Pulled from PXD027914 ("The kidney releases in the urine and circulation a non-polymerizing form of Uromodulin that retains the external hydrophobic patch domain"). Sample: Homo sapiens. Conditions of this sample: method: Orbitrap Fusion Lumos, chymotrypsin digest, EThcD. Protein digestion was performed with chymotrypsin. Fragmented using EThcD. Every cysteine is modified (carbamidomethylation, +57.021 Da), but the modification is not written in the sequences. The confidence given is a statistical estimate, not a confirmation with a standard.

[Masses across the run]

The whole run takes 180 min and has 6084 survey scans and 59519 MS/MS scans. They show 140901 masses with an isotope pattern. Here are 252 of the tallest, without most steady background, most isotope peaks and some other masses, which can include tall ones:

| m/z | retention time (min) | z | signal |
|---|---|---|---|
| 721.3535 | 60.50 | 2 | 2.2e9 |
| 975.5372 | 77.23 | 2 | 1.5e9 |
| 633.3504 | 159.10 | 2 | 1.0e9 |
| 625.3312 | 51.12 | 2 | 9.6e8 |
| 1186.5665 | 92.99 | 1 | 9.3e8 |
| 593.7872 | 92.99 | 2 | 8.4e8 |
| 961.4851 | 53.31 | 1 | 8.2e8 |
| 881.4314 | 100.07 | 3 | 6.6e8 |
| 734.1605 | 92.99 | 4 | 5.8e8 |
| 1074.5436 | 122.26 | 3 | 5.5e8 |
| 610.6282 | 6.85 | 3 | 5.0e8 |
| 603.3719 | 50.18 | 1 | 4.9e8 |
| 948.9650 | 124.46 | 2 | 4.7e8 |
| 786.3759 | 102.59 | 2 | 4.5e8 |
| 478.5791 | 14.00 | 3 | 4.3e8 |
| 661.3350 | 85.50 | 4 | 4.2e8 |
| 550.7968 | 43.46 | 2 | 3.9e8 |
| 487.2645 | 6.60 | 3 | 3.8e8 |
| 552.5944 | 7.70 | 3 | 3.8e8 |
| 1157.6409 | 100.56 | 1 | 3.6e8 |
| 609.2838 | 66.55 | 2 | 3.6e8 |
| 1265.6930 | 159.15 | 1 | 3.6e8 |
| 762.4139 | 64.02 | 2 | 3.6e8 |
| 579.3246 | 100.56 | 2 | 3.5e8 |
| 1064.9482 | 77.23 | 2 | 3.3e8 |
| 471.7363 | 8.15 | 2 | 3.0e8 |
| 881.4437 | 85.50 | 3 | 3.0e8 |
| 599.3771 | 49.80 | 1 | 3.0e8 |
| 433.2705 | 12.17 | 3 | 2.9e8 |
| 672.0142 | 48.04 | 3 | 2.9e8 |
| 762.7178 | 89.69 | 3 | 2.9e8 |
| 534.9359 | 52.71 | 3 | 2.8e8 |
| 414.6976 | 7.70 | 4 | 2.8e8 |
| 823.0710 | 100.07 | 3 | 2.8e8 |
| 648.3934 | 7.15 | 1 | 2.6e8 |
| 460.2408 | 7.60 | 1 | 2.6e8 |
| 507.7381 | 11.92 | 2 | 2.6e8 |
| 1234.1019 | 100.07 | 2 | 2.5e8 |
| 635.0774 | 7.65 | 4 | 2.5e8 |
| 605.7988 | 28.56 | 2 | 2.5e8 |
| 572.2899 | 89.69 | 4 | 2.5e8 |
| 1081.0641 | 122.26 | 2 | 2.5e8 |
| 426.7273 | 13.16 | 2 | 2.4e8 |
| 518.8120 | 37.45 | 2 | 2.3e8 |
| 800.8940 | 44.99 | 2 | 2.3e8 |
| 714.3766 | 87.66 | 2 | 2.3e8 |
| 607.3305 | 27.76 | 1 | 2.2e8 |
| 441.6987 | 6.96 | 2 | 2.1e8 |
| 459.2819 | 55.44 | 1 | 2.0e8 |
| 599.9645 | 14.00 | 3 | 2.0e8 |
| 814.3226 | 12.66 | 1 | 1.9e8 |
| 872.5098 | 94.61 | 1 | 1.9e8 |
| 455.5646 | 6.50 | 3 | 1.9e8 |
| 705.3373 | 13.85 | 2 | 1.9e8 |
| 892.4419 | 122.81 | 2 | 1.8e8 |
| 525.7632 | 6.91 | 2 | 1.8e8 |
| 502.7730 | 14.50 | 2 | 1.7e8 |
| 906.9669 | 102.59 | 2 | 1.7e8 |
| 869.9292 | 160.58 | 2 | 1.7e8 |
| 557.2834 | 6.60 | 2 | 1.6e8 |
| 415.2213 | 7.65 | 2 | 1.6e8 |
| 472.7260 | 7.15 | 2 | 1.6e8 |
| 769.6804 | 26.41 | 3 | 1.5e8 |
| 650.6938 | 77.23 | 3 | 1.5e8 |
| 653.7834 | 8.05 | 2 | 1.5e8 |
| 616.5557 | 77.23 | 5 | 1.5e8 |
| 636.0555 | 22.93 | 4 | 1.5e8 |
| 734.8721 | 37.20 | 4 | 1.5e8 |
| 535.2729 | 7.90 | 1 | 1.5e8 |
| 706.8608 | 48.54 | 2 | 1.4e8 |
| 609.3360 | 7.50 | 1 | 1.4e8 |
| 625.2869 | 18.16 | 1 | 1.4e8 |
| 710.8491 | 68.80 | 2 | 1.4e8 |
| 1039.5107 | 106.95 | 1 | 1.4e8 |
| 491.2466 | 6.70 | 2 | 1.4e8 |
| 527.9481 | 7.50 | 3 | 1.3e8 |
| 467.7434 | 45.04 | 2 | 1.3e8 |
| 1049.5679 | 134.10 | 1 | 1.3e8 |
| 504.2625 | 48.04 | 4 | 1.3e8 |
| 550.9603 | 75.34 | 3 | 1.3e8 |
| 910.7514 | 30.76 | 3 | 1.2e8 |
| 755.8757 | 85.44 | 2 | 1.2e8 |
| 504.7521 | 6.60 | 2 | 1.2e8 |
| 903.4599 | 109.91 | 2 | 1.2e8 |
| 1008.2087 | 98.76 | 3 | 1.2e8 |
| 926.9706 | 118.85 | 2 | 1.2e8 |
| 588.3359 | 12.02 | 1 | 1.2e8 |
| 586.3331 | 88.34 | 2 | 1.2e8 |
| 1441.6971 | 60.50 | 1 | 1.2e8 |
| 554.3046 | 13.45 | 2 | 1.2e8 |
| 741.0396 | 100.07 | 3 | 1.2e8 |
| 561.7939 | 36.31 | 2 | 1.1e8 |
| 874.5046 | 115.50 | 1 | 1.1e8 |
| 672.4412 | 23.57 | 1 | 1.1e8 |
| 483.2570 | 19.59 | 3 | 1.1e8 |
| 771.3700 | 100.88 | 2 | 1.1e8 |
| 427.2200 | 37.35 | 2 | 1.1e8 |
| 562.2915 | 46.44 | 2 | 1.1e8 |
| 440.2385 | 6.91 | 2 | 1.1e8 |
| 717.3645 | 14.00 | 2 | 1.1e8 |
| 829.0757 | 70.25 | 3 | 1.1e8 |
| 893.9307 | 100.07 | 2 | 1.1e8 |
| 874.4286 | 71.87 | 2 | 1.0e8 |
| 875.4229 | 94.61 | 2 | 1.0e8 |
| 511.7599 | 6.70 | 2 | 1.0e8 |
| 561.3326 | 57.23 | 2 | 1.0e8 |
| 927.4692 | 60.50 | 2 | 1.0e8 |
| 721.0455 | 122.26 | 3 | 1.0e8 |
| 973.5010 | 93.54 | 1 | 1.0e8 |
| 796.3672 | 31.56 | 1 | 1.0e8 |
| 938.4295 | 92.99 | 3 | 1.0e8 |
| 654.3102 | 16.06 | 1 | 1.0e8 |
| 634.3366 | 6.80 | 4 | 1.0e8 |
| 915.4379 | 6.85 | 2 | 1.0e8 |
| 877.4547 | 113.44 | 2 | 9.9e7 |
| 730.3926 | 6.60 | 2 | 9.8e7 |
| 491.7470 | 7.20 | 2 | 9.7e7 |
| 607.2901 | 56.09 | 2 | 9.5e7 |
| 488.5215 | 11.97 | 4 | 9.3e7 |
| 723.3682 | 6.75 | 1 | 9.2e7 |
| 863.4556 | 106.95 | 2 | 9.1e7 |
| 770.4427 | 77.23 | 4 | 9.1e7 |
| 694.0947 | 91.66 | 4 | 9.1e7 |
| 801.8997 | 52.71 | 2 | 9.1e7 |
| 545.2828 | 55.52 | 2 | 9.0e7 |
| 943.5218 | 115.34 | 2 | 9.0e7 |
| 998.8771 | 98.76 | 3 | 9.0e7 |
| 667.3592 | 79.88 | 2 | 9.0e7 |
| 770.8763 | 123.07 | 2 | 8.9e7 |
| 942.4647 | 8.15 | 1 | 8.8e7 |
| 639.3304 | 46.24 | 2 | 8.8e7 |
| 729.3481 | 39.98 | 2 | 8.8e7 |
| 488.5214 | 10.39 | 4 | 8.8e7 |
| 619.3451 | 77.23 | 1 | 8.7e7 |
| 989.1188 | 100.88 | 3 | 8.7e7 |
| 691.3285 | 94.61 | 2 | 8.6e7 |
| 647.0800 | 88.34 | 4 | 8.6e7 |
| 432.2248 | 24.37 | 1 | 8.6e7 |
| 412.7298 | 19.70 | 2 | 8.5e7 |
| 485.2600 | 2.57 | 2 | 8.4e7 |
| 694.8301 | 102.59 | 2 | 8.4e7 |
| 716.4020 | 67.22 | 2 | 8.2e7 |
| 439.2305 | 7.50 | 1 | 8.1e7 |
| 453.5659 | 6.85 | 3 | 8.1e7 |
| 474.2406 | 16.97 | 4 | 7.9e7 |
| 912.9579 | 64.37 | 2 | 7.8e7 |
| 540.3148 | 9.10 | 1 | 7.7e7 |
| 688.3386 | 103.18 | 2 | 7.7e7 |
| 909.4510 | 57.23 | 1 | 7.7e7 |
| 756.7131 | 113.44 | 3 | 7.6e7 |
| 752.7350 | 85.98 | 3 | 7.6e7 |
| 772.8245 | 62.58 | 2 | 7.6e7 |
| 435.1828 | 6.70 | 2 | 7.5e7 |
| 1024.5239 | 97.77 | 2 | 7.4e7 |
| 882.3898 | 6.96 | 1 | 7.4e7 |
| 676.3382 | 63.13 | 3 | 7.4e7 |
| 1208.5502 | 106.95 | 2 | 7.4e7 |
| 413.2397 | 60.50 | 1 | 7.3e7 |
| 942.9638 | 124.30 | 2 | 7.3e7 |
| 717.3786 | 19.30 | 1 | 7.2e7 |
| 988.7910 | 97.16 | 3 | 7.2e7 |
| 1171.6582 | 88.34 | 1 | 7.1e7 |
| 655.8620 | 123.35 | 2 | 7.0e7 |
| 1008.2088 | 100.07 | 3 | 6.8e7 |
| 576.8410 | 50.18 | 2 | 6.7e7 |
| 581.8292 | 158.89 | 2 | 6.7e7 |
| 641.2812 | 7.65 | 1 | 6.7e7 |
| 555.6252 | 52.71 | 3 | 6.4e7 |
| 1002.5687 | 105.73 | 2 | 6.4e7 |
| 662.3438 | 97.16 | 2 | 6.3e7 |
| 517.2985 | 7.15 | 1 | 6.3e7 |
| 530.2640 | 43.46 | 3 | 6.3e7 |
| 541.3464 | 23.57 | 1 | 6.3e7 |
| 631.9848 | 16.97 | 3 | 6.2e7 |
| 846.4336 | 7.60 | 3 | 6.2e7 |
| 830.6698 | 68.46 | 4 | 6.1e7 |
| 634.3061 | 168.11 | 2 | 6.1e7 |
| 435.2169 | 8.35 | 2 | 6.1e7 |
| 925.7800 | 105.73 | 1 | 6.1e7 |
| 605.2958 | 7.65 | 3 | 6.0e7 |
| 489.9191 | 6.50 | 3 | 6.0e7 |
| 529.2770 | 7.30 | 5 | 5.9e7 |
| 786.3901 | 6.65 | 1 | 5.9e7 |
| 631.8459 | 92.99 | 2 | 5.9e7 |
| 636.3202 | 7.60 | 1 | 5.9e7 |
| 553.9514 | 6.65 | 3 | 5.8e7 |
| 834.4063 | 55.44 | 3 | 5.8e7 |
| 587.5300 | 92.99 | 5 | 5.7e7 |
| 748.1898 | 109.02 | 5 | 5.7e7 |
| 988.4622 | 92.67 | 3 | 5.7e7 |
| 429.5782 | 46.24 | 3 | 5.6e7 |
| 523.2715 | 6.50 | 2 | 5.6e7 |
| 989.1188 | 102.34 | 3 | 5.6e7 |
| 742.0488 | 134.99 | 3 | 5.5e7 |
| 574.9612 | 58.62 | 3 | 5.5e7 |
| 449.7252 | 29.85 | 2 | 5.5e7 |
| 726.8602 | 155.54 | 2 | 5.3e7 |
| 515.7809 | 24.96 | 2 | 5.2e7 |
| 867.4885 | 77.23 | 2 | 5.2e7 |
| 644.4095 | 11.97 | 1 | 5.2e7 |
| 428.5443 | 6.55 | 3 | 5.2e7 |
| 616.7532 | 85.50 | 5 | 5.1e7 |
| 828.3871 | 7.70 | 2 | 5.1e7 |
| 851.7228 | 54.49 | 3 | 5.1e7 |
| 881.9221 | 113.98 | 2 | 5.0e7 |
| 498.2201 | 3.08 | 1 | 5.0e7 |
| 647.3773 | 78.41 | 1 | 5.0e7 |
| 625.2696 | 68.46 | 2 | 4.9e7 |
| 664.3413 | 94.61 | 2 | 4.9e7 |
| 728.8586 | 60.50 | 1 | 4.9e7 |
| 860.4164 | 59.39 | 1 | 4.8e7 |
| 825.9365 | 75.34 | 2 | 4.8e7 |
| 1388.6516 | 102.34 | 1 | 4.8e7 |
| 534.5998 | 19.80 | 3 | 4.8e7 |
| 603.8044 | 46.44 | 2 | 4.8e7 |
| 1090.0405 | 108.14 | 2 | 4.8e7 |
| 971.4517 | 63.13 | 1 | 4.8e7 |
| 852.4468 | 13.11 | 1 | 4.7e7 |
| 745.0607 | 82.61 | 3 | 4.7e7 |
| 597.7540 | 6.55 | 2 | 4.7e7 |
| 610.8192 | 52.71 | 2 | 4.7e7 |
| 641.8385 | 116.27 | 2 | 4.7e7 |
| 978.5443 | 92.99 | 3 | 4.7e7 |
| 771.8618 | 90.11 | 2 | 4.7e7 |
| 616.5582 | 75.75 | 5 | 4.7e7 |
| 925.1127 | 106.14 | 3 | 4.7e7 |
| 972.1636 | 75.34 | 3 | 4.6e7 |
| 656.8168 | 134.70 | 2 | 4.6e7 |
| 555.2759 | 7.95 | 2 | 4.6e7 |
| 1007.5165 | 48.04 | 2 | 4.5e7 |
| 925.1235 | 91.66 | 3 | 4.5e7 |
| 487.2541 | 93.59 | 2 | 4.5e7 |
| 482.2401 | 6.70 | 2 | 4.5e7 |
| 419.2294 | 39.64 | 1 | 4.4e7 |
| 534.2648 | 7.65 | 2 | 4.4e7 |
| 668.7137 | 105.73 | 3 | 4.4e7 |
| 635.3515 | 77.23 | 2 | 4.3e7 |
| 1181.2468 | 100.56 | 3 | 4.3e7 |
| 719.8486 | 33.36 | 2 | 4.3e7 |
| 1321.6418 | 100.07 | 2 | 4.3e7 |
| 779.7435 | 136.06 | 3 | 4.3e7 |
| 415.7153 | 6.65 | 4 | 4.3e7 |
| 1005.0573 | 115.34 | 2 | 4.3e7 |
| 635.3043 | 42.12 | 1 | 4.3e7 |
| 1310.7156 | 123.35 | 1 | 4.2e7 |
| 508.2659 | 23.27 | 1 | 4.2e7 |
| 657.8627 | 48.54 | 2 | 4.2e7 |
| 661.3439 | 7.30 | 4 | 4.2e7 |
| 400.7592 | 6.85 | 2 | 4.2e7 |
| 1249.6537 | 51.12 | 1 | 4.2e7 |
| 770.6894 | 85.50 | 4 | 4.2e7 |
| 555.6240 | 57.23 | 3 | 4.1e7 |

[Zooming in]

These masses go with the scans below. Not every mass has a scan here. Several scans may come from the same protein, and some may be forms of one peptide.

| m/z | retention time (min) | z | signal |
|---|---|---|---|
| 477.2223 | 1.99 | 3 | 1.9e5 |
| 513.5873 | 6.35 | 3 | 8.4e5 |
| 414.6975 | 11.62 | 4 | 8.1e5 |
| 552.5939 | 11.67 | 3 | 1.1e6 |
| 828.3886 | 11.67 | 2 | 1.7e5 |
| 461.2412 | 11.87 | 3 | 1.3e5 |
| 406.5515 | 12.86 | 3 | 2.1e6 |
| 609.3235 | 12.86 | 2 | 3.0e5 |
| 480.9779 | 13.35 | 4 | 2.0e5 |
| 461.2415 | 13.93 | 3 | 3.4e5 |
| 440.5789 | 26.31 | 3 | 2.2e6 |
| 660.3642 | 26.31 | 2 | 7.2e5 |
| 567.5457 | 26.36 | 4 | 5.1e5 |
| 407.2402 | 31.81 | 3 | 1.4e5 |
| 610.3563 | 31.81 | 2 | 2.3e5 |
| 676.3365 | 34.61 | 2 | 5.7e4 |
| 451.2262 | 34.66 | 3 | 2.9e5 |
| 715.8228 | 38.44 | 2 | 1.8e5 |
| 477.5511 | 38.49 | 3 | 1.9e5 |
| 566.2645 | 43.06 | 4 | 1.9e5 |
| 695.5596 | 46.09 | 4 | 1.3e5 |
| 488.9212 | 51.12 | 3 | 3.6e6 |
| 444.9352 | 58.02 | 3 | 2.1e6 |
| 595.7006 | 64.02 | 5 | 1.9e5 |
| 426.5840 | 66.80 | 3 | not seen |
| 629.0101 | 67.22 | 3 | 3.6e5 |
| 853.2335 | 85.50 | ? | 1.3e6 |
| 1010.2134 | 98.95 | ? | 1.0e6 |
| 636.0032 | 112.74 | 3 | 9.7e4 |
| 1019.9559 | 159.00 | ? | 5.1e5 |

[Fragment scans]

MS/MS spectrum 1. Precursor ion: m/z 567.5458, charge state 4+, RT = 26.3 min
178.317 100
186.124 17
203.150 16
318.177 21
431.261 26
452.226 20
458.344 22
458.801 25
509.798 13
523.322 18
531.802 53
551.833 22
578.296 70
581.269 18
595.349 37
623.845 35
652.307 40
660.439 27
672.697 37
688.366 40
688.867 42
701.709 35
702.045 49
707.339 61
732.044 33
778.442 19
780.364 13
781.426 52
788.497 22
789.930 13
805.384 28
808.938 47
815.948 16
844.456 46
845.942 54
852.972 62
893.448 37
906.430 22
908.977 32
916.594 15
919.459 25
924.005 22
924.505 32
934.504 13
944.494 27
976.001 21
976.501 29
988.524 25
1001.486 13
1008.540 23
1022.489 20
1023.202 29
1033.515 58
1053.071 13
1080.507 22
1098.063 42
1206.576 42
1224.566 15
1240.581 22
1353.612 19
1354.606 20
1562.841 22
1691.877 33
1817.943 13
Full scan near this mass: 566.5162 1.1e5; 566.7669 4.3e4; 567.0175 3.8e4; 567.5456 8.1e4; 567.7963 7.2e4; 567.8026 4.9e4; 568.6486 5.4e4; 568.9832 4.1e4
Peptide matches:
  GKDLM[Oxidation]EKVKSPELQAEAKSY | almost certain, 99%
From: Apolipoprotein A-II (APOA2, P02652)
Matched peaks:
452.23  z4
581.27  z5
652.31  z6
780.36  z7
893.45  z8
1022.49  z9
1206.58  z11
781.43  z14^2
845.94  z15^2
919.46  z16^2
976.00  z17^2
1033.52  z18^2
732.04  z19^3
186.12  b2
203.15  c2
318.18  c3
431.26  c4
578.30  c5
707.34  c6
934.50  c8
531.80  c9^2
623.85  c11^2
688.37  c12^2
808.94  c14^2
844.46  c15^2
908.98  c16^2
944.49  c17^2
1008.54  c18^2
672.70  c18^3
701.71  c19^3
1562.84  z14+1
1691.88  z15+1
688.87  c12^2 iso1
702.05  c19^3 iso1
976.50  z17^2 iso1

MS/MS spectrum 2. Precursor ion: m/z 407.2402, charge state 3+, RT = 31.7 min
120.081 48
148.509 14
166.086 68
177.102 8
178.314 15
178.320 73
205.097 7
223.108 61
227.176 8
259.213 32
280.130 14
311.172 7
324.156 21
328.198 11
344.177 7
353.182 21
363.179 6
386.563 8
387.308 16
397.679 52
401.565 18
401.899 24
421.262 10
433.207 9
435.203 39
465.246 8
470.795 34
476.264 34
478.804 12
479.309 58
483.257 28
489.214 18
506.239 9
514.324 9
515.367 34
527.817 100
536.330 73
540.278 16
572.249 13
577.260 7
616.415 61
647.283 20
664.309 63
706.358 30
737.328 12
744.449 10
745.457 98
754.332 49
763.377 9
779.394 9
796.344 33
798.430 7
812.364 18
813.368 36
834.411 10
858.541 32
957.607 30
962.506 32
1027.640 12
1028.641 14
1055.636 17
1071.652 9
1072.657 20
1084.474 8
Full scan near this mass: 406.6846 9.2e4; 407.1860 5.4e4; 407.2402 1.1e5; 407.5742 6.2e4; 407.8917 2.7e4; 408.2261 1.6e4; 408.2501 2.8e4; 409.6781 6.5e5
Peptide matches:
  IKKAGTELVNF | almost certain, 99%
From: Apolipoprotein A-II (APOA2, P02652)
Matched peaks:
166.09  y1
280.13  y2
779.39  y7
363.18  z3
476.26  z4
706.36  z6
763.38  z7
834.41  z8
962.51  z9
421.26  b8^2
470.80  b9^2
527.82  b10^2
259.21  c2
387.31  c3
515.37  c5
616.42  c6
745.46  c7
858.54  c8
957.61  c9
479.31  c9^2
1071.65  c10
536.33  c10^2
744.45  c7-1
401.57  precursor-17^3
120.08  imm(F)
401.90  precursor-17^3 iso1

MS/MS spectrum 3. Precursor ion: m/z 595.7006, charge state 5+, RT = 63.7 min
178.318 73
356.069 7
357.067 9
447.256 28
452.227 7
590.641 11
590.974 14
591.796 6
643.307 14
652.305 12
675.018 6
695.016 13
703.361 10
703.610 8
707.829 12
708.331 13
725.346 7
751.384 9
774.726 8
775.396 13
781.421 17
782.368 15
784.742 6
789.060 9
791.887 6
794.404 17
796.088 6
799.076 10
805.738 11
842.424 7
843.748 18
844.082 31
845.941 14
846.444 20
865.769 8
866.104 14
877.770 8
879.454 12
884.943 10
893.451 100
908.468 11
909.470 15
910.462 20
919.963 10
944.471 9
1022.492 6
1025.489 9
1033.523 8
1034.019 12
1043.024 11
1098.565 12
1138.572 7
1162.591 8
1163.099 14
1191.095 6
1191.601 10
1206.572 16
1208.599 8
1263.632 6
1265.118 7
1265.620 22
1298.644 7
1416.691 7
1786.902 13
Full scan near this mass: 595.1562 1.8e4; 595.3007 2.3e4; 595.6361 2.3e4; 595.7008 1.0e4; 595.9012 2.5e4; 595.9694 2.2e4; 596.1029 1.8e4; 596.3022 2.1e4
Against scan 1, the neutral mass is about 707.31 Da heavier. Shared peaks include that scan's z4, z6, z9, z11, z14^2 and z15^2. Moved by the same mass, divided by the ion's charge: that scan's c2 to 910.46 (c8 here), c3 to 1025.49 (c9 here), c4 to 1138.57 (c10 here), c14^2 to 1162.59 (c20^2 here), c18^3 to 908.47 (c24^3 here).
Peptide matches:
  QTVTDYGKDLM[Oxidation]EKVKSPELQAEAKSY | almost certain, 99%
From: Apolipoprotein A-II (APOA2, P02652)
Matched peaks:
909.47  y8
452.23  z4
652.31  z6
1022.49  z9
1206.57  z11
781.42  z14^2
845.94  z15^2
1265.12  z22^2
843.75  z22^3
447.26  c4
725.35  c6
782.37  c7
910.46  c8
1025.49  c9
1138.57  c10
643.31  c11^2
707.83  c12^2
590.64  c15^3
695.02  c18^3
1098.57  c19^2
1162.59  c20^2
775.40  c20^3
799.08  c21^3
865.77  c23^3
908.47  c24^3
590.97  c15^3 iso1
708.33  c12^2 iso1
844.08  z22^3 iso1
846.44  z15^2 iso1
866.10  c23^3 iso1
1163.10  c20^2 iso1

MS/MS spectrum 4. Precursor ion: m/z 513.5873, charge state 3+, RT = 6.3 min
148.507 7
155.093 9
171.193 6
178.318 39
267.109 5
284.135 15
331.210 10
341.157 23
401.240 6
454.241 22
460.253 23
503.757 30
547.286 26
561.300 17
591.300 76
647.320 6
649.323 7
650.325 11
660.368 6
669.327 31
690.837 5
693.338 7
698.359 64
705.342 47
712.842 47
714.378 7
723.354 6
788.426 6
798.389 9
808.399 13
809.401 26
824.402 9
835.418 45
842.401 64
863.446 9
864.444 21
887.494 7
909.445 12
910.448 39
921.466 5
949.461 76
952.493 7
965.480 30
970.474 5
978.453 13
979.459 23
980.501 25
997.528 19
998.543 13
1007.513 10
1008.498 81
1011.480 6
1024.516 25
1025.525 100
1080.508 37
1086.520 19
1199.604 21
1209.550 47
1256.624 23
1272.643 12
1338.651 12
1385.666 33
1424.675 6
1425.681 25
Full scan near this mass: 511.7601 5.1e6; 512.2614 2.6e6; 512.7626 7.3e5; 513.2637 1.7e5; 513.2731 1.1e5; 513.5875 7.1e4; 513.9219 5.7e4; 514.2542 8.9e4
Peptide matches:
  HEGLHNHHTEKSL | almost certain, 99%
Matched peaks:
714.38  y6
965.48  y8
1272.64  y11
331.21  z3
460.25  z4
561.30  z5
698.36  z6
835.42  z7
949.46  z8
1086.52  z9
1199.60  z10
1256.62  z11
1385.67  z12
693.34  z12^2
267.11  b2
155.09  c1
284.14  c2
341.16  c3
454.24  c4
591.30  c5
705.34  c6
842.40  c7
979.46  c8
1080.51  c9
1209.55  c10
669.33  c11^2
1424.68  c12
712.84  c12^2
978.45  c8-1

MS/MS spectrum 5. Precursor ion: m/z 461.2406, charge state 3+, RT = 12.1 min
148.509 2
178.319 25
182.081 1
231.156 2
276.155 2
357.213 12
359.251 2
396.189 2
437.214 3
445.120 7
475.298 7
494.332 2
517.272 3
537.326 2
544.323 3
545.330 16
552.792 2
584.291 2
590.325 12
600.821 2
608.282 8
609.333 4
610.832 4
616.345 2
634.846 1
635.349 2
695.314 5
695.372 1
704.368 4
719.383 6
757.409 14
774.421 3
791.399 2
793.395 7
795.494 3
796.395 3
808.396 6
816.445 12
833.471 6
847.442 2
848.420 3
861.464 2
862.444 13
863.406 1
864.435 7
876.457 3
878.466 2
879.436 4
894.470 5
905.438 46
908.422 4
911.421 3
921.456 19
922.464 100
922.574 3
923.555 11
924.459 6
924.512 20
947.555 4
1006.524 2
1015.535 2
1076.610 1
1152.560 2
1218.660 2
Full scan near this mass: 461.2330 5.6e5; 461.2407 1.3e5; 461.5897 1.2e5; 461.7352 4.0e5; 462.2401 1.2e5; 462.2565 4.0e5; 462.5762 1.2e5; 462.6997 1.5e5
Peptide matches:
  TISRDNAKNSLY | highly likely, 90%
From: Immunoglobulin heavy variable 3-7 (IGHV3-7, P01780) (or a close relative)
Matched peaks:
182.08  y1
695.37  y6
584.29  y10^2
793.40  z7
908.42  z8
600.82  b11^2
475.30  c4
590.33  c5
704.37  c6
552.79  c10^2
609.33  c11^2
791.40  y7-18
1152.56  z10+1
231.16  c2-1

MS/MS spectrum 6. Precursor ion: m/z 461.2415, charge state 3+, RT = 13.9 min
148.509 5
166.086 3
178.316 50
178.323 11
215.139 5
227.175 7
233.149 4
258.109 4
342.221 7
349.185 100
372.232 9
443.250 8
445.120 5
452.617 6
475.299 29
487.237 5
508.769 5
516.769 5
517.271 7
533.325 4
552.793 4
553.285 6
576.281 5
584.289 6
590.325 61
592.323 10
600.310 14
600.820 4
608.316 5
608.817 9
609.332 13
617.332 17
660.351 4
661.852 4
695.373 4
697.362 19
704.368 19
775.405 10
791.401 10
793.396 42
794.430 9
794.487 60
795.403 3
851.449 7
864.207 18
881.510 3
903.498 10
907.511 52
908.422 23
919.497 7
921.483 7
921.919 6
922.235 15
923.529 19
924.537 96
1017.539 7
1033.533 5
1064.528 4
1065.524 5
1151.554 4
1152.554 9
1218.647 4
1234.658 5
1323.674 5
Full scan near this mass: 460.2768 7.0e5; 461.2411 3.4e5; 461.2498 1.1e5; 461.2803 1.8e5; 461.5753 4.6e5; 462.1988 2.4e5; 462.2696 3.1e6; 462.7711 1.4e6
The same precursor as scan 5, but 2 min later. The peaks in common include that scan's c5, c6, c10^2, c11^2, y6, y10^2, z7 and z8.
Peptide matches:
  TISRDNAKNSLY | almost certain, 99%
From: Immunoglobulin heavy variable 3-7 (IGHV3-7, P01780) (or a close relative)
Matched peaks:
695.37  y6
584.29  y10^2
608.32  z5
793.40  z7
908.42  z8
1064.53  z9
1151.55  z10
576.28  z10^2
215.14  b2
600.82  b11^2
475.30  c4
590.33  c5
704.37  c6
775.41  c7
903.50  c8
1017.54  c9
552.79  c10^2
609.33  c11^2
791.40  y7-18
1065.52  z9 iso1

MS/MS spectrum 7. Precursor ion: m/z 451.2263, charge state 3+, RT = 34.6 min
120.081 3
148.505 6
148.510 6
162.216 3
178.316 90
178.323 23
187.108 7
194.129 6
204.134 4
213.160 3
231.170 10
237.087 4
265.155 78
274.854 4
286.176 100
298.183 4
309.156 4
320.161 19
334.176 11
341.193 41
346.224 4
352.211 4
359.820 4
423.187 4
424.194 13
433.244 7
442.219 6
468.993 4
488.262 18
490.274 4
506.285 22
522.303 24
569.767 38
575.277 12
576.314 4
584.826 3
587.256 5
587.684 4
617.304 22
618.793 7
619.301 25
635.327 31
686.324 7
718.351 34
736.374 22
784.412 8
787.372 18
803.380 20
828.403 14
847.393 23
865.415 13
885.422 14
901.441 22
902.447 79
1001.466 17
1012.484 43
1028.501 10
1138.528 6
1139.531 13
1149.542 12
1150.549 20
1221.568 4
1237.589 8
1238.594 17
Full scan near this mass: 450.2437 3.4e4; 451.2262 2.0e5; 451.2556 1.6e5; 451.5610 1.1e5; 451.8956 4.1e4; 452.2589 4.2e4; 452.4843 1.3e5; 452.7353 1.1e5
Peptide matches:
  VSHFETEGPHVL | almost certain, 99%
From: Complement C4-B (C4B, P0C0L5) (or a close relative)
Matched peaks:
231.17  y2
522.30  y5
1028.50  y9
352.21  z3
506.29  z5
635.33  z6
736.37  z7
865.42  z8
1012.48  z9
1149.54  z10
575.28  z10^2
618.79  z11^2
187.11  b2
204.13  c2
341.19  c3
488.26  c4
617.30  c5
309.16  c5^2
718.35  c6
847.39  c7
1001.47  c9
1138.53  c10
569.77  c10^2
1237.59  c11
619.30  c11^2
213.16  y2-18
1150.55  z10+1
120.08  imm(F)

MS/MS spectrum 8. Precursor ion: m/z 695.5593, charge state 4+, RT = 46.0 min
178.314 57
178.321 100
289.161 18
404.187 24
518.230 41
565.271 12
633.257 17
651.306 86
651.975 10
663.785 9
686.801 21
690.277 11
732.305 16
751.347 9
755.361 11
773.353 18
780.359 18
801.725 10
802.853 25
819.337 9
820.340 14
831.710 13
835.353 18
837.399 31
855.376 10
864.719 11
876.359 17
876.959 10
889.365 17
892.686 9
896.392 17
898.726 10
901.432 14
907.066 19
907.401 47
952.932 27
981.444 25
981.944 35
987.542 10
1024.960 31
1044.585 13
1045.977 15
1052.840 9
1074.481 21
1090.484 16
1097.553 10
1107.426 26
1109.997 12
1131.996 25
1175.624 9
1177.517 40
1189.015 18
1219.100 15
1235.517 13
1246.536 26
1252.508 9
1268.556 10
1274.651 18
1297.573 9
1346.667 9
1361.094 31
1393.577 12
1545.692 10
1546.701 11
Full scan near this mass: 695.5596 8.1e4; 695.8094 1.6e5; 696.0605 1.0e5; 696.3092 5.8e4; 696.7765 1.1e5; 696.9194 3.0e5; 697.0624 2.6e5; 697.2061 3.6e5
Peptide matches:
  DRDNDGWLTSDPRKQCSKEDGGGW | almost certain, 99%
From: Fibrinogen beta chain (FGB, P02675)
Matched peaks:
835.35  y8
732.31  z7
819.34  z8
1107.43  z10
1235.52  z11
896.39  z16^2
952.93  z17^2
1045.98  z18^2
1074.48  z19^2
1132.00  z20^2
1189.02  z21^2
1246.54  z22^2
289.16  c2
404.19  c3
518.23  c4
633.26  c5
690.28  c6
876.36  c7
1090.48  c9
1177.52  c10
1545.69  c13
773.35  c13^2
837.40  c14^2
901.43  c15^2
981.44  c16^2
1024.96  c17^2
864.72  c23^3
820.34  z8+1
981.94  c16^2 iso1
1546.70  c13 iso1

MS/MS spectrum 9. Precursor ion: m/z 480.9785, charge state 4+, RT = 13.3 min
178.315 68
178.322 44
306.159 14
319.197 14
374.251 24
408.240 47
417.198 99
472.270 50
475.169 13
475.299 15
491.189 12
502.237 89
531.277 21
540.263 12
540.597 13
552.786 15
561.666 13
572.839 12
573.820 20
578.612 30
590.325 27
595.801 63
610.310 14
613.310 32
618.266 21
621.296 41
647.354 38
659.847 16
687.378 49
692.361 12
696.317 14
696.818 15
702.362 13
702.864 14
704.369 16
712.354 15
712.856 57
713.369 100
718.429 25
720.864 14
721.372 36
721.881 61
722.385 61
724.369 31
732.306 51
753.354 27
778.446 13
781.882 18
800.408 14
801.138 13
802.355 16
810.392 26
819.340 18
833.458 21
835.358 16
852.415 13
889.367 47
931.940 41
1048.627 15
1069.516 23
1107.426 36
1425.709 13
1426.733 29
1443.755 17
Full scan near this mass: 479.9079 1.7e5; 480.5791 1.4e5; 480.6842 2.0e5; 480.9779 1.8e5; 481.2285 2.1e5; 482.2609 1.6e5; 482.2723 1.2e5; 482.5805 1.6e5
Against scan 8, the neutral mass is about 858.32 Da lighter. Shared peaks include that scan's y8, z7, z8 and z10. Moved by the same mass, divided by the ion's charge: that scan's c10 to 319.20 (c3 here), c13 to 687.38 (c6 here), c14^2 to 408.24 (c7^2 here), c15^2 to 472.27 (c8^2 here), c17^2 to 595.80 (c10^2 here).
Peptide matches:
  LTSDPRKQCSKEDGGGW | almost certain, 99%
From: Fibrinogen beta chain (FGB, P02675)
Matched peaks:
491.19  y5
835.36  y8
502.24  y13^3
475.17  z5
732.31  z7
819.34  z8
1107.43  z10
618.27  z11^2
696.32  z12^2
802.36  z14^2
417.20  b4
319.20  c3
531.28  c5
687.38  c6
408.24  c7^2
472.27  c8^2
595.80  c10^2
659.85  c11^2
724.37  c12^2
781.88  c13^2
810.39  c14^2
540.60  c14^3
578.61  c16^3
1069.52  b9-17
696.82  z12^2 iso1

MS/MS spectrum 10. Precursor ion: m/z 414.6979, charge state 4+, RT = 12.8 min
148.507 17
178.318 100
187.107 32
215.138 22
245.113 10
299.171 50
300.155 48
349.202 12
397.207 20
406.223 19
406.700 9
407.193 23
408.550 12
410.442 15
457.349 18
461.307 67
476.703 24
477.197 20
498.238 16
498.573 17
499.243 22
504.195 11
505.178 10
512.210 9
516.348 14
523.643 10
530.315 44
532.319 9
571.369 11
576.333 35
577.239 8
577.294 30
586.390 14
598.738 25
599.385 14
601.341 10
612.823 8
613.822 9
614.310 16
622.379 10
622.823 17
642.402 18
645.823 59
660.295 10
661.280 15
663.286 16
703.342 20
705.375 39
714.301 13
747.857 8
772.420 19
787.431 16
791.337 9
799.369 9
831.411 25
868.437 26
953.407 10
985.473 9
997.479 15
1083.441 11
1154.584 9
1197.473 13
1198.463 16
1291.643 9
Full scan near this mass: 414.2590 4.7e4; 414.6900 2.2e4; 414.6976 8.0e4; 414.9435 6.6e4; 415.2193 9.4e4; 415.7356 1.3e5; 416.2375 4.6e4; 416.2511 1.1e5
Peptide matches:
  TLTKDEYERHNSY | almost certain, 99%
Matched peaks:
504.20  z4
660.30  z5
476.70  z7^2
598.74  z9^2
215.14  b2
461.31  c4
576.33  c5
705.38  c6
868.44  c7
997.48  c8
499.24  c8^2
577.29  c9^2
645.82  c10^2
953.41  z7+1
1197.47  z9+1
410.44  precursor-17^4

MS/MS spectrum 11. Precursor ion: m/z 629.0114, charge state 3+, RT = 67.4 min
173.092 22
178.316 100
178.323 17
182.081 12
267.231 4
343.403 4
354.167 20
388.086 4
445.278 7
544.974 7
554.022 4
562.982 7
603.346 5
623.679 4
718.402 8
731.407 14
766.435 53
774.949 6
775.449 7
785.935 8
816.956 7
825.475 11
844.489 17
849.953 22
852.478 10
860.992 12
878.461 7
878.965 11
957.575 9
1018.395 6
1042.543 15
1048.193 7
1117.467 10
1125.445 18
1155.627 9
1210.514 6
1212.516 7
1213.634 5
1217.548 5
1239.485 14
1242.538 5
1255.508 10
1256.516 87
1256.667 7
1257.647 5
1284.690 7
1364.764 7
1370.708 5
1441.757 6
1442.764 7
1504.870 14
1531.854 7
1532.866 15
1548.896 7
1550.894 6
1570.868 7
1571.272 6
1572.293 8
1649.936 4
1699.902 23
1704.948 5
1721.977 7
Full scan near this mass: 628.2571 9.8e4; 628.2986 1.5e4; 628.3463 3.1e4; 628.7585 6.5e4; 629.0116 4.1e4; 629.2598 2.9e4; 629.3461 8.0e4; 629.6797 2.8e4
Peptide matches:
  LGEKASAGLLGAHAAAITAY | almost certain, 99%
From: Complement C4-B (C4B, P0C0L5) (or a close relative)
Matched peaks:
182.08  y1
354.17  y3
1042.54  z11
1155.63  z12
1370.71  z15
1441.76  z16
849.95  z18^2
878.46  z19^2
1531.85  b17
766.44  b17^2
816.96  b18^2
852.48  b19^2
445.28  c4
603.35  c6
731.41  c8
844.49  c9
957.58  c10
1364.76  c15
718.40  c16^2
1548.90  c17
774.95  c17^2
1649.94  c18
825.48  c18^2
860.99  c19^2
1284.69  z14+1
1442.76  z16+1
1570.87  z17+1
1699.90  z18+1
775.45  c17^2 iso1
878.97  z19^2 iso1

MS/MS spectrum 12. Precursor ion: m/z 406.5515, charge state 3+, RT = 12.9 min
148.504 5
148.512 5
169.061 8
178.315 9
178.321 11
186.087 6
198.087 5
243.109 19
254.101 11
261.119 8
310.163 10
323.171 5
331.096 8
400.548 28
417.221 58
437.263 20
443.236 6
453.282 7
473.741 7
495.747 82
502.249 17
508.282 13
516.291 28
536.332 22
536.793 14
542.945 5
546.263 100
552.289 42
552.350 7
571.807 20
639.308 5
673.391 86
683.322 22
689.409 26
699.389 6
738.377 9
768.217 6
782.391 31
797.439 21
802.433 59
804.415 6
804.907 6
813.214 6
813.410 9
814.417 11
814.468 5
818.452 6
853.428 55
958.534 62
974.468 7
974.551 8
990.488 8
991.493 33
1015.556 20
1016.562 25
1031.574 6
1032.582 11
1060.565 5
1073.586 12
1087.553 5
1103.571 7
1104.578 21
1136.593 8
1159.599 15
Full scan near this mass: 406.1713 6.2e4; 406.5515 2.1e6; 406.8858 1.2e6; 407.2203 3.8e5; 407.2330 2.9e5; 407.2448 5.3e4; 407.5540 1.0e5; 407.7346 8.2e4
Peptide matches:
  EGGREHVAHLL | almost certain, 99%
From: Alpha-1-acid glycoprotein 2 (ORM2, P19652)
Matched peaks:
453.28  y4
552.35  y5
689.41  y6
818.45  y7
974.55  y8
1031.57  y9
516.29  y9^2
437.26  z4
536.33  z5
673.39  z6
802.43  z7
958.53  z8
1015.56  z9
508.28  z9^2
536.79  z10^2
261.12  c3
417.22  c4
546.26  c5
683.32  c6
782.39  c7
853.43  c8
990.49  c9
495.75  c9^2
1103.57  c10
552.29  c10^2
1016.56  z9+1
1073.59  z10+1
169.06  b2-18
400.55  precursor-18^3

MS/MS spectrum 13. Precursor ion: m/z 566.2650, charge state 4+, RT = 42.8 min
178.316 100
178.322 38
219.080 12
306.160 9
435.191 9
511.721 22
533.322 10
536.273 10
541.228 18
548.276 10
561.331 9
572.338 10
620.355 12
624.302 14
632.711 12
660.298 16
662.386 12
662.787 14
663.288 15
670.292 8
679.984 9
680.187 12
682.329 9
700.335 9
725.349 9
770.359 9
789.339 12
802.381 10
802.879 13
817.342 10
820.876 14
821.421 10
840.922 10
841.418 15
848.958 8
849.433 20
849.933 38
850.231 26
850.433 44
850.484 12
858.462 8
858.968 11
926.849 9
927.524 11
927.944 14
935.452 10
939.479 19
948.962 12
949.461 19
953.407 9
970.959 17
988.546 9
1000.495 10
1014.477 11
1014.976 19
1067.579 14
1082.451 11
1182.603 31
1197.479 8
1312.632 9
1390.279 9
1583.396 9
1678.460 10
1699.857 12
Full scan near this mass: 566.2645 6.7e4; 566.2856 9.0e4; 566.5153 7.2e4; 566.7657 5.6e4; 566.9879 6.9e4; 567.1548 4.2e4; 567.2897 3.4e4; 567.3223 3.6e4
Compared with scan 10, the neutral mass is about 606.27 Da heavier. The peaks in common include that scan's z5. Moved by the same mass, divided by the ion's charge: that scan's c4 to 1067.58 (c10 here), c5 to 1182.60 (c11 here), c8^2 to 802.38 (c14^2 here), c10^2 to 948.96 (c16^2 here).
Peptide matches:
  SMSSTLTLTKDEYERHNSY | almost certain, 99%
Matched peaks:
935.45  y15^2
660.30  z5
789.34  z6
541.23  z8^2
662.79  z10^2
970.96  z16^2
1014.48  z17^2
219.08  b2
624.30  c6
725.35  c7
939.48  c9
1067.58  c10
1182.60  c11
802.38  c14^2
948.96  c16^2
953.41  z7+1
1082.45  z8+1
1197.48  z9+1
663.29  z10^2 iso1
802.88  c14^2 iso1
949.46  c16^2 iso1
1014.98  z17^2 iso1

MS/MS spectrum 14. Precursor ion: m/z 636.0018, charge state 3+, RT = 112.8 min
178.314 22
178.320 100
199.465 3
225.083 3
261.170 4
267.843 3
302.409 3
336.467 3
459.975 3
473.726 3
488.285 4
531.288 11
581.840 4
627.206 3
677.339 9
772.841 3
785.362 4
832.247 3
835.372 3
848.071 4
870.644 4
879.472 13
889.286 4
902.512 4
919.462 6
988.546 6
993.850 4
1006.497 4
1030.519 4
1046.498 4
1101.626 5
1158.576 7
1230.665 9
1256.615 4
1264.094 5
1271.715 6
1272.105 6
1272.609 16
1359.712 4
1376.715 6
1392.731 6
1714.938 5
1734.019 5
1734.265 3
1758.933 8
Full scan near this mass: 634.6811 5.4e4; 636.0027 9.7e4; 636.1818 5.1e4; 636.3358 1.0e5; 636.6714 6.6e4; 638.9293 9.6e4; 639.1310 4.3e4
Peptide matches:
  DLERKIESLEEEIRF | almost certain, 99%
From: Glial fibrillary acidic protein (GFAP, P14136)
Matched peaks:
1392.73  y11
677.34  z5
919.46  z7
1006.50  z8
1376.72  z11
531.29  c4
988.55  c8
1101.63  c9
1230.67  c10
1359.71  c11
879.47  c14^2

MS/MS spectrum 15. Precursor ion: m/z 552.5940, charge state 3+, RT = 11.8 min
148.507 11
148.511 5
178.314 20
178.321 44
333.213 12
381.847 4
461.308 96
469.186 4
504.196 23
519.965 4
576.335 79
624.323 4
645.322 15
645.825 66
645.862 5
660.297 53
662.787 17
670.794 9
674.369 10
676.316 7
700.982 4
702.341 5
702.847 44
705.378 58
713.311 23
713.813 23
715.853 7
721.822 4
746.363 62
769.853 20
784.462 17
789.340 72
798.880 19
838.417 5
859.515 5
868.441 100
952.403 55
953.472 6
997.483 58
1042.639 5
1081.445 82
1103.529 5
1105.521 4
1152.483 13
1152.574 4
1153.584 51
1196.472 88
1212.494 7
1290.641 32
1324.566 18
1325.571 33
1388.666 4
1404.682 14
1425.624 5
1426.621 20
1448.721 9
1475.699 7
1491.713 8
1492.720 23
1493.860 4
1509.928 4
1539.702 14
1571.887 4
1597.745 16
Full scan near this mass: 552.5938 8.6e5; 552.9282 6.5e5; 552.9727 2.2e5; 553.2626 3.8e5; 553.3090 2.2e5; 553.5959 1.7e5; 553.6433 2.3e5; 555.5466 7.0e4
Same neutral mass as scan 10, at another charge. Recurring here: that scan's c4, c5, c6, c7, c8, c10^2, z4 and z5.
Peptide matches:
  TLTKDEYERHNSY | almost certain, 99%
Matched peaks:
676.32  y5
1212.49  y9
670.79  y10^2
504.20  z4
660.30  z5
789.34  z6
952.40  z7
1081.45  z8
1196.47  z9
1324.57  z10
662.79  z10^2
1425.62  z11
713.31  z11^2
769.85  z12^2
333.21  c3
461.31  c4
576.34  c5
705.38  c6
868.44  c7
997.48  c8
1153.58  c9
1290.64  c10
645.83  c10^2
1404.68  c11
702.85  c11^2
1491.71  c12
746.36  c12^2
1325.57  z10+1
1426.62  z11+1
1539.70  z12+1
1152.57  c9-1
713.81  z11^2 iso1

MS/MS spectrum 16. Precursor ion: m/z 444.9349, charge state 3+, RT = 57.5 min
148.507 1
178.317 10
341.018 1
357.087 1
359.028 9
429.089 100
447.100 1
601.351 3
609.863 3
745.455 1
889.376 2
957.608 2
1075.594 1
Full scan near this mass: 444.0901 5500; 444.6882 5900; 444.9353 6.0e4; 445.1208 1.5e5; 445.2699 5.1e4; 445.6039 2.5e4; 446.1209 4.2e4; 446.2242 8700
Against scan 2, the neutral mass is about 113.08 Da heavier. Recurring here: scan 2's c7 and c9. Moved by the same mass: scan 2's z9 to 1075.59 (z10 here).
Peptide matches:
  IKKAGTELVNFL | highly likely, 90%
From: Apolipoprotein A-II (APOA2, P02652)
Matched peaks:
1075.59  z10
601.35  b11^2
745.46  c7
957.61  c9
609.86  c11^2

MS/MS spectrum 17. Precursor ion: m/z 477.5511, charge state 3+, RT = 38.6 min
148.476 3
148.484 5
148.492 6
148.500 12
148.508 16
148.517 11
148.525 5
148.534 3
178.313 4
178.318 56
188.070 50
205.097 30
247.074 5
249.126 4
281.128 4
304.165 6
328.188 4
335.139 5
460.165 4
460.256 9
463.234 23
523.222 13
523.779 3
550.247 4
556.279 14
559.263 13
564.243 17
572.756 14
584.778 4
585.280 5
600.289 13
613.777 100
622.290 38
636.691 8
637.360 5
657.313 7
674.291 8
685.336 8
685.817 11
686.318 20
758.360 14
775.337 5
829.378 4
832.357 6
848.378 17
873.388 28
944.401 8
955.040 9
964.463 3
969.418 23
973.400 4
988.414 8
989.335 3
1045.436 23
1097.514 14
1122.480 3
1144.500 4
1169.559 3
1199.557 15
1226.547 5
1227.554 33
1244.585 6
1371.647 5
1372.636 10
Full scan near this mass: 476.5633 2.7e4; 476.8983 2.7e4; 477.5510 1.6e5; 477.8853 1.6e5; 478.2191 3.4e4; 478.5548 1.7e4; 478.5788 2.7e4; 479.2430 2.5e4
Peptide matches:
  DMAKHGTDDGVVW | almost certain, 99%
From: Fibrinogen beta chain (FGB, P02675)
Matched peaks:
205.10  y1
304.17  y2
460.26  y4
848.38  y8
559.26  z5
674.29  z6
775.34  z7
832.36  z8
969.42  z9
1097.51  z10
584.78  z11^2
247.07  b2
564.24  b11^2
1226.55  b12
613.78  b12^2
335.14  c3
463.23  c4
600.29  c5
657.31  c6
758.36  c7
873.39  c8
988.41  c9
1045.44  c10
523.22  c10^2
1144.50  c11
572.76  c11^2
622.29  c12^2
1169.56  z11+1
585.28  z11^2 iso1

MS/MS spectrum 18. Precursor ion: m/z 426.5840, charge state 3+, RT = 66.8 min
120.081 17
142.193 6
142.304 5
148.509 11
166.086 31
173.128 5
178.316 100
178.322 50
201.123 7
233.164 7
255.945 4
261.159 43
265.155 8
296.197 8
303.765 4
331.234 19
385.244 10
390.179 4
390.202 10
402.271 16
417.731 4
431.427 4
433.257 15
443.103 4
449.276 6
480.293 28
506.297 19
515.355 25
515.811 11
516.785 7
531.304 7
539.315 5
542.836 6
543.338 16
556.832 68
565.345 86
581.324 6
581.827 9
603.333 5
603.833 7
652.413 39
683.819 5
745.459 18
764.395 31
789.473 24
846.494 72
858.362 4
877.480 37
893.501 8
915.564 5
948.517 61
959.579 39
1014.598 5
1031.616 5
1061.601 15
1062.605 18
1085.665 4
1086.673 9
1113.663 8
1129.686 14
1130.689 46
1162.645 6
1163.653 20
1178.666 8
Peptide matches:
  VTIALHHGLAVF | almost certain, 99%
From: Complement C4-B (C4B, P0C0L5) (or a close relative)
Matched peaks:
166.09  y1
265.16  y2
449.28  y4
506.30  y5
893.50  y8
539.32  y10^2
1178.67  y11
433.26  z4
764.40  z7
877.48  z8
948.52  z9
1061.60  z10
531.30  z10^2
1162.65  z11
581.83  z11^2
201.12  b2
385.24  b4
556.83  b11^2
331.23  c3
402.27  c4
515.36  c5
652.41  c6
789.47  c7
846.49  c8
959.58  c9
480.29  c9^2
515.81  c10^2
1129.69  c11
565.35  c11^2
1062.61  z10+1
1163.65  z11+1
296.20  b3-18
173.13  a2
120.08  imm(F)

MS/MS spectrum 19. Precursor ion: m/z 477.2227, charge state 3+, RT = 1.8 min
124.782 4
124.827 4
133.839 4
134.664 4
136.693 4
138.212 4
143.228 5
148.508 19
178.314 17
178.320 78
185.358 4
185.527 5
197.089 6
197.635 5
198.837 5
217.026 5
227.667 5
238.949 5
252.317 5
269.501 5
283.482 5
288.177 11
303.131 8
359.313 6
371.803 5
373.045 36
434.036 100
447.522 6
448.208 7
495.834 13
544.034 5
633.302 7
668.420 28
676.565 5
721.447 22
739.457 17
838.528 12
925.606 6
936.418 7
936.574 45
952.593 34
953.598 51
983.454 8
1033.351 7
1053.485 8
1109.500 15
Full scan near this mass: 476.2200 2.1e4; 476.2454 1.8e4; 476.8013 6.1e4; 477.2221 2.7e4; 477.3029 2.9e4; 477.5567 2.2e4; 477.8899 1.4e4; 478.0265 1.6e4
Peptide matches: unidentified

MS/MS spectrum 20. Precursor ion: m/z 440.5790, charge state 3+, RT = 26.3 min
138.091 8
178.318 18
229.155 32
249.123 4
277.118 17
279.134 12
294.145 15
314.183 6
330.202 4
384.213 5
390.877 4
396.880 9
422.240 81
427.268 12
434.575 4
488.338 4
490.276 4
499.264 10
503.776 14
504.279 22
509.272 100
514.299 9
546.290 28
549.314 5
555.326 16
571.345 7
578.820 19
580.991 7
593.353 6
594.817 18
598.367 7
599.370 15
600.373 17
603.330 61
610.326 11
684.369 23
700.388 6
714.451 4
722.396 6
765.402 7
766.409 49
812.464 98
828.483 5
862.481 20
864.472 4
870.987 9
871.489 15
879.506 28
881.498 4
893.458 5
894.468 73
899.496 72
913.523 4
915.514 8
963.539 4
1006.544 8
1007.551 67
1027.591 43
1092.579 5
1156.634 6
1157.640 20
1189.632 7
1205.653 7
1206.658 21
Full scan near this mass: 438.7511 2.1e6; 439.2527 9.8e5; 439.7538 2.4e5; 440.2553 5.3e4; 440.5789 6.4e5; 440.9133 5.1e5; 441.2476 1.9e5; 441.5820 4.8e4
Peptide matches:
  FEKSKEQLTPL | almost certain, 99%
From: Apolipoprotein A-II (APOA2, P02652)
Matched peaks:
229.16  y2
330.20  y3
571.35  y5
700.39  y6
828.48  y7
915.51  y8
314.18  z3
427.27  z4
555.33  z5
684.37  z6
812.46  z7
899.50  z8
1027.59  z9
514.30  z9^2
1156.63  z10
578.82  z10^2
277.12  b2
546.29  b9^2
594.82  b10^2
294.15  c2
422.24  c3
509.27  c4
766.41  c6
894.47  c7
1007.55  c8
504.28  c8^2
1205.65  c10
603.33  c10^2
1157.64  z10+1
765.40  c6-1
893.46  c7-1
1006.54  c8-1
249.12  a2
434.58  precursor-18^3

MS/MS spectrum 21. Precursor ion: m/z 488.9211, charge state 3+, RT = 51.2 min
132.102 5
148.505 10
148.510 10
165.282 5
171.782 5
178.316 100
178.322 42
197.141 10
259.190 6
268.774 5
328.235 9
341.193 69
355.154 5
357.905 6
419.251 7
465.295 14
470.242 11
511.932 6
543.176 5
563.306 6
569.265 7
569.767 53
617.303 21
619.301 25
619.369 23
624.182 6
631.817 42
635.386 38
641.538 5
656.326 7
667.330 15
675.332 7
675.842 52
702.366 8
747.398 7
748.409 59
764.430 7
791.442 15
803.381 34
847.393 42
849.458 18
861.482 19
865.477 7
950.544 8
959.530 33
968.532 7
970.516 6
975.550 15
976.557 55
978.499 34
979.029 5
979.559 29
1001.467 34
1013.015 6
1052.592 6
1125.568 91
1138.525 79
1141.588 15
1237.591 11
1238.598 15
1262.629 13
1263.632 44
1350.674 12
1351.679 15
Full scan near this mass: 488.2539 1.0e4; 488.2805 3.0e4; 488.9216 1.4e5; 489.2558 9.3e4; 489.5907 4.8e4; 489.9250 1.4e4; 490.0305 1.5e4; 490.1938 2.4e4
Against scan 7, the neutral mass is about 113.08 Da heavier. Recurring here: that scan's c3, c5, c7, c9, c10, c10^2, c11 and c11^2. Moved by the same mass: scan 7's y5 to 635.39 (y6 here), y9 to 1141.59 (y10 here), z3 to 465.30 (z4 here), z5 to 619.37 (z6 here), z6 to 748.41 (z7 here).
Peptide matches:
  VSHFETEGPHVLL | almost certain, 99%
From: Complement C4-B (C4B, P0C0L5) (or a close relative)
Matched peaks:
132.10  y1
635.39  y6
764.43  y7
865.48  y8
1141.59  y10
328.24  z3
465.30  z4
619.37  z6
748.41  z7
849.46  z8
978.50  z9
1125.57  z10
1262.63  z11
631.82  z11^2
675.33  z12^2
667.33  b12^2
341.19  c3
617.30  c5
847.39  c7
1001.47  c9
1138.53  c10
569.77  c10^2
1237.59  c11
619.30  c11^2
1350.67  c12
675.84  c12^2
1263.63  z11+1
1238.60  c11 iso1
1351.68  c12 iso1

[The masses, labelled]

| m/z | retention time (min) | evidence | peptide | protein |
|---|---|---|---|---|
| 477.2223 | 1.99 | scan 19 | unknown | - |
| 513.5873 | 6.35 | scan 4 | HEGLHNHHTEKSL | - |
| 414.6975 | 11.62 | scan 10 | TLTKDEYERHNSY | - |
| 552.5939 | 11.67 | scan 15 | TLTKDEYERHNSY | - |
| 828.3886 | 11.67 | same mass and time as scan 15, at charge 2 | TLTKDEYERHNSY | - |
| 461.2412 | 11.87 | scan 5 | TISRDNAKNSLY | IGHV3-7 (or a close relative) |
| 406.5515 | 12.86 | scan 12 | EGGREHVAHLL | ORM2 |
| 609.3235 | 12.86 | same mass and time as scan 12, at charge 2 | EGGREHVAHLL | ORM2 |
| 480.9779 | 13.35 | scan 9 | LTSDPRKQCSKEDGGGW | FGB |
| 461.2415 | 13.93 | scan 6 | TISRDNAKNSLY | IGHV3-7 (or a close relative) |
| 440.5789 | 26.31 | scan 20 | FEKSKEQLTPL | APOA2 |
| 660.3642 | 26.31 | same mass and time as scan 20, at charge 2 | FEKSKEQLTPL | APOA2 |
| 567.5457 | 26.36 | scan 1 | GKDLM[Oxidation]EKVKSPELQAEAKSY | APOA2 |
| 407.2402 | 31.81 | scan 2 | IKKAGTELVNF | APOA2 |
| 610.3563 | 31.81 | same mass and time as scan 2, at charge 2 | IKKAGTELVNF | APOA2 |
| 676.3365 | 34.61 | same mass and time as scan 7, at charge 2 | VSHFETEGPHVL | C4B (or a close relative) |
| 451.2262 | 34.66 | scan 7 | VSHFETEGPHVL | C4B (or a close relative) |
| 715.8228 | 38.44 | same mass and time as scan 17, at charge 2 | DMAKHGTDDGVVW | FGB |
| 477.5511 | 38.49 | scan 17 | DMAKHGTDDGVVW | FGB |
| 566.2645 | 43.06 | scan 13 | SMSSTLTLTKDEYERHNSY | - |
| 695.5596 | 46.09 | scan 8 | DRDNDGWLTSDPRKQCSKEDGGGW | FGB |
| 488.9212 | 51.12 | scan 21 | VSHFETEGPHVLL | C4B (or a close relative) |
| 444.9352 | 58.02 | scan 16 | IKKAGTELVNFL | APOA2 |
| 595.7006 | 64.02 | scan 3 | QTVTDYGKDLM[Oxidation]EKVKSPELQAEAKSY | APOA2 |
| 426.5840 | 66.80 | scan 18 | VTIALHHGLAVF | C4B (or a close relative) |
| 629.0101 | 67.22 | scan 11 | LGEKASAGLLGAHAAAITAY | C4B (or a close relative) |
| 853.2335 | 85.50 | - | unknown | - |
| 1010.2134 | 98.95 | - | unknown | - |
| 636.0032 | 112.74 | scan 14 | DLERKIESLEEEIRF | GFAP |
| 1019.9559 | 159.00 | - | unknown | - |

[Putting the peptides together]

- Scans 1, 2, 3, 16 and 20: 5 peptides of Apolipoprotein A-II (APOA2, P02652). These scans cover residues 39-87 of its 100 residues.
- Scans 7, 11, 18 and 21: 4 peptides of Complement C4-B (C4B, P0C0L5). These scans cover residues 1145-1156, 1179-1198 and 1512-1524 of its 1744 residues. Each could also come from a close relative.
- Scans 8, 9 and 17: 3 peptides of Fibrinogen beta chain (FGB, P02675). These scans cover residues 409-432 and 455-467 of its 491 residues.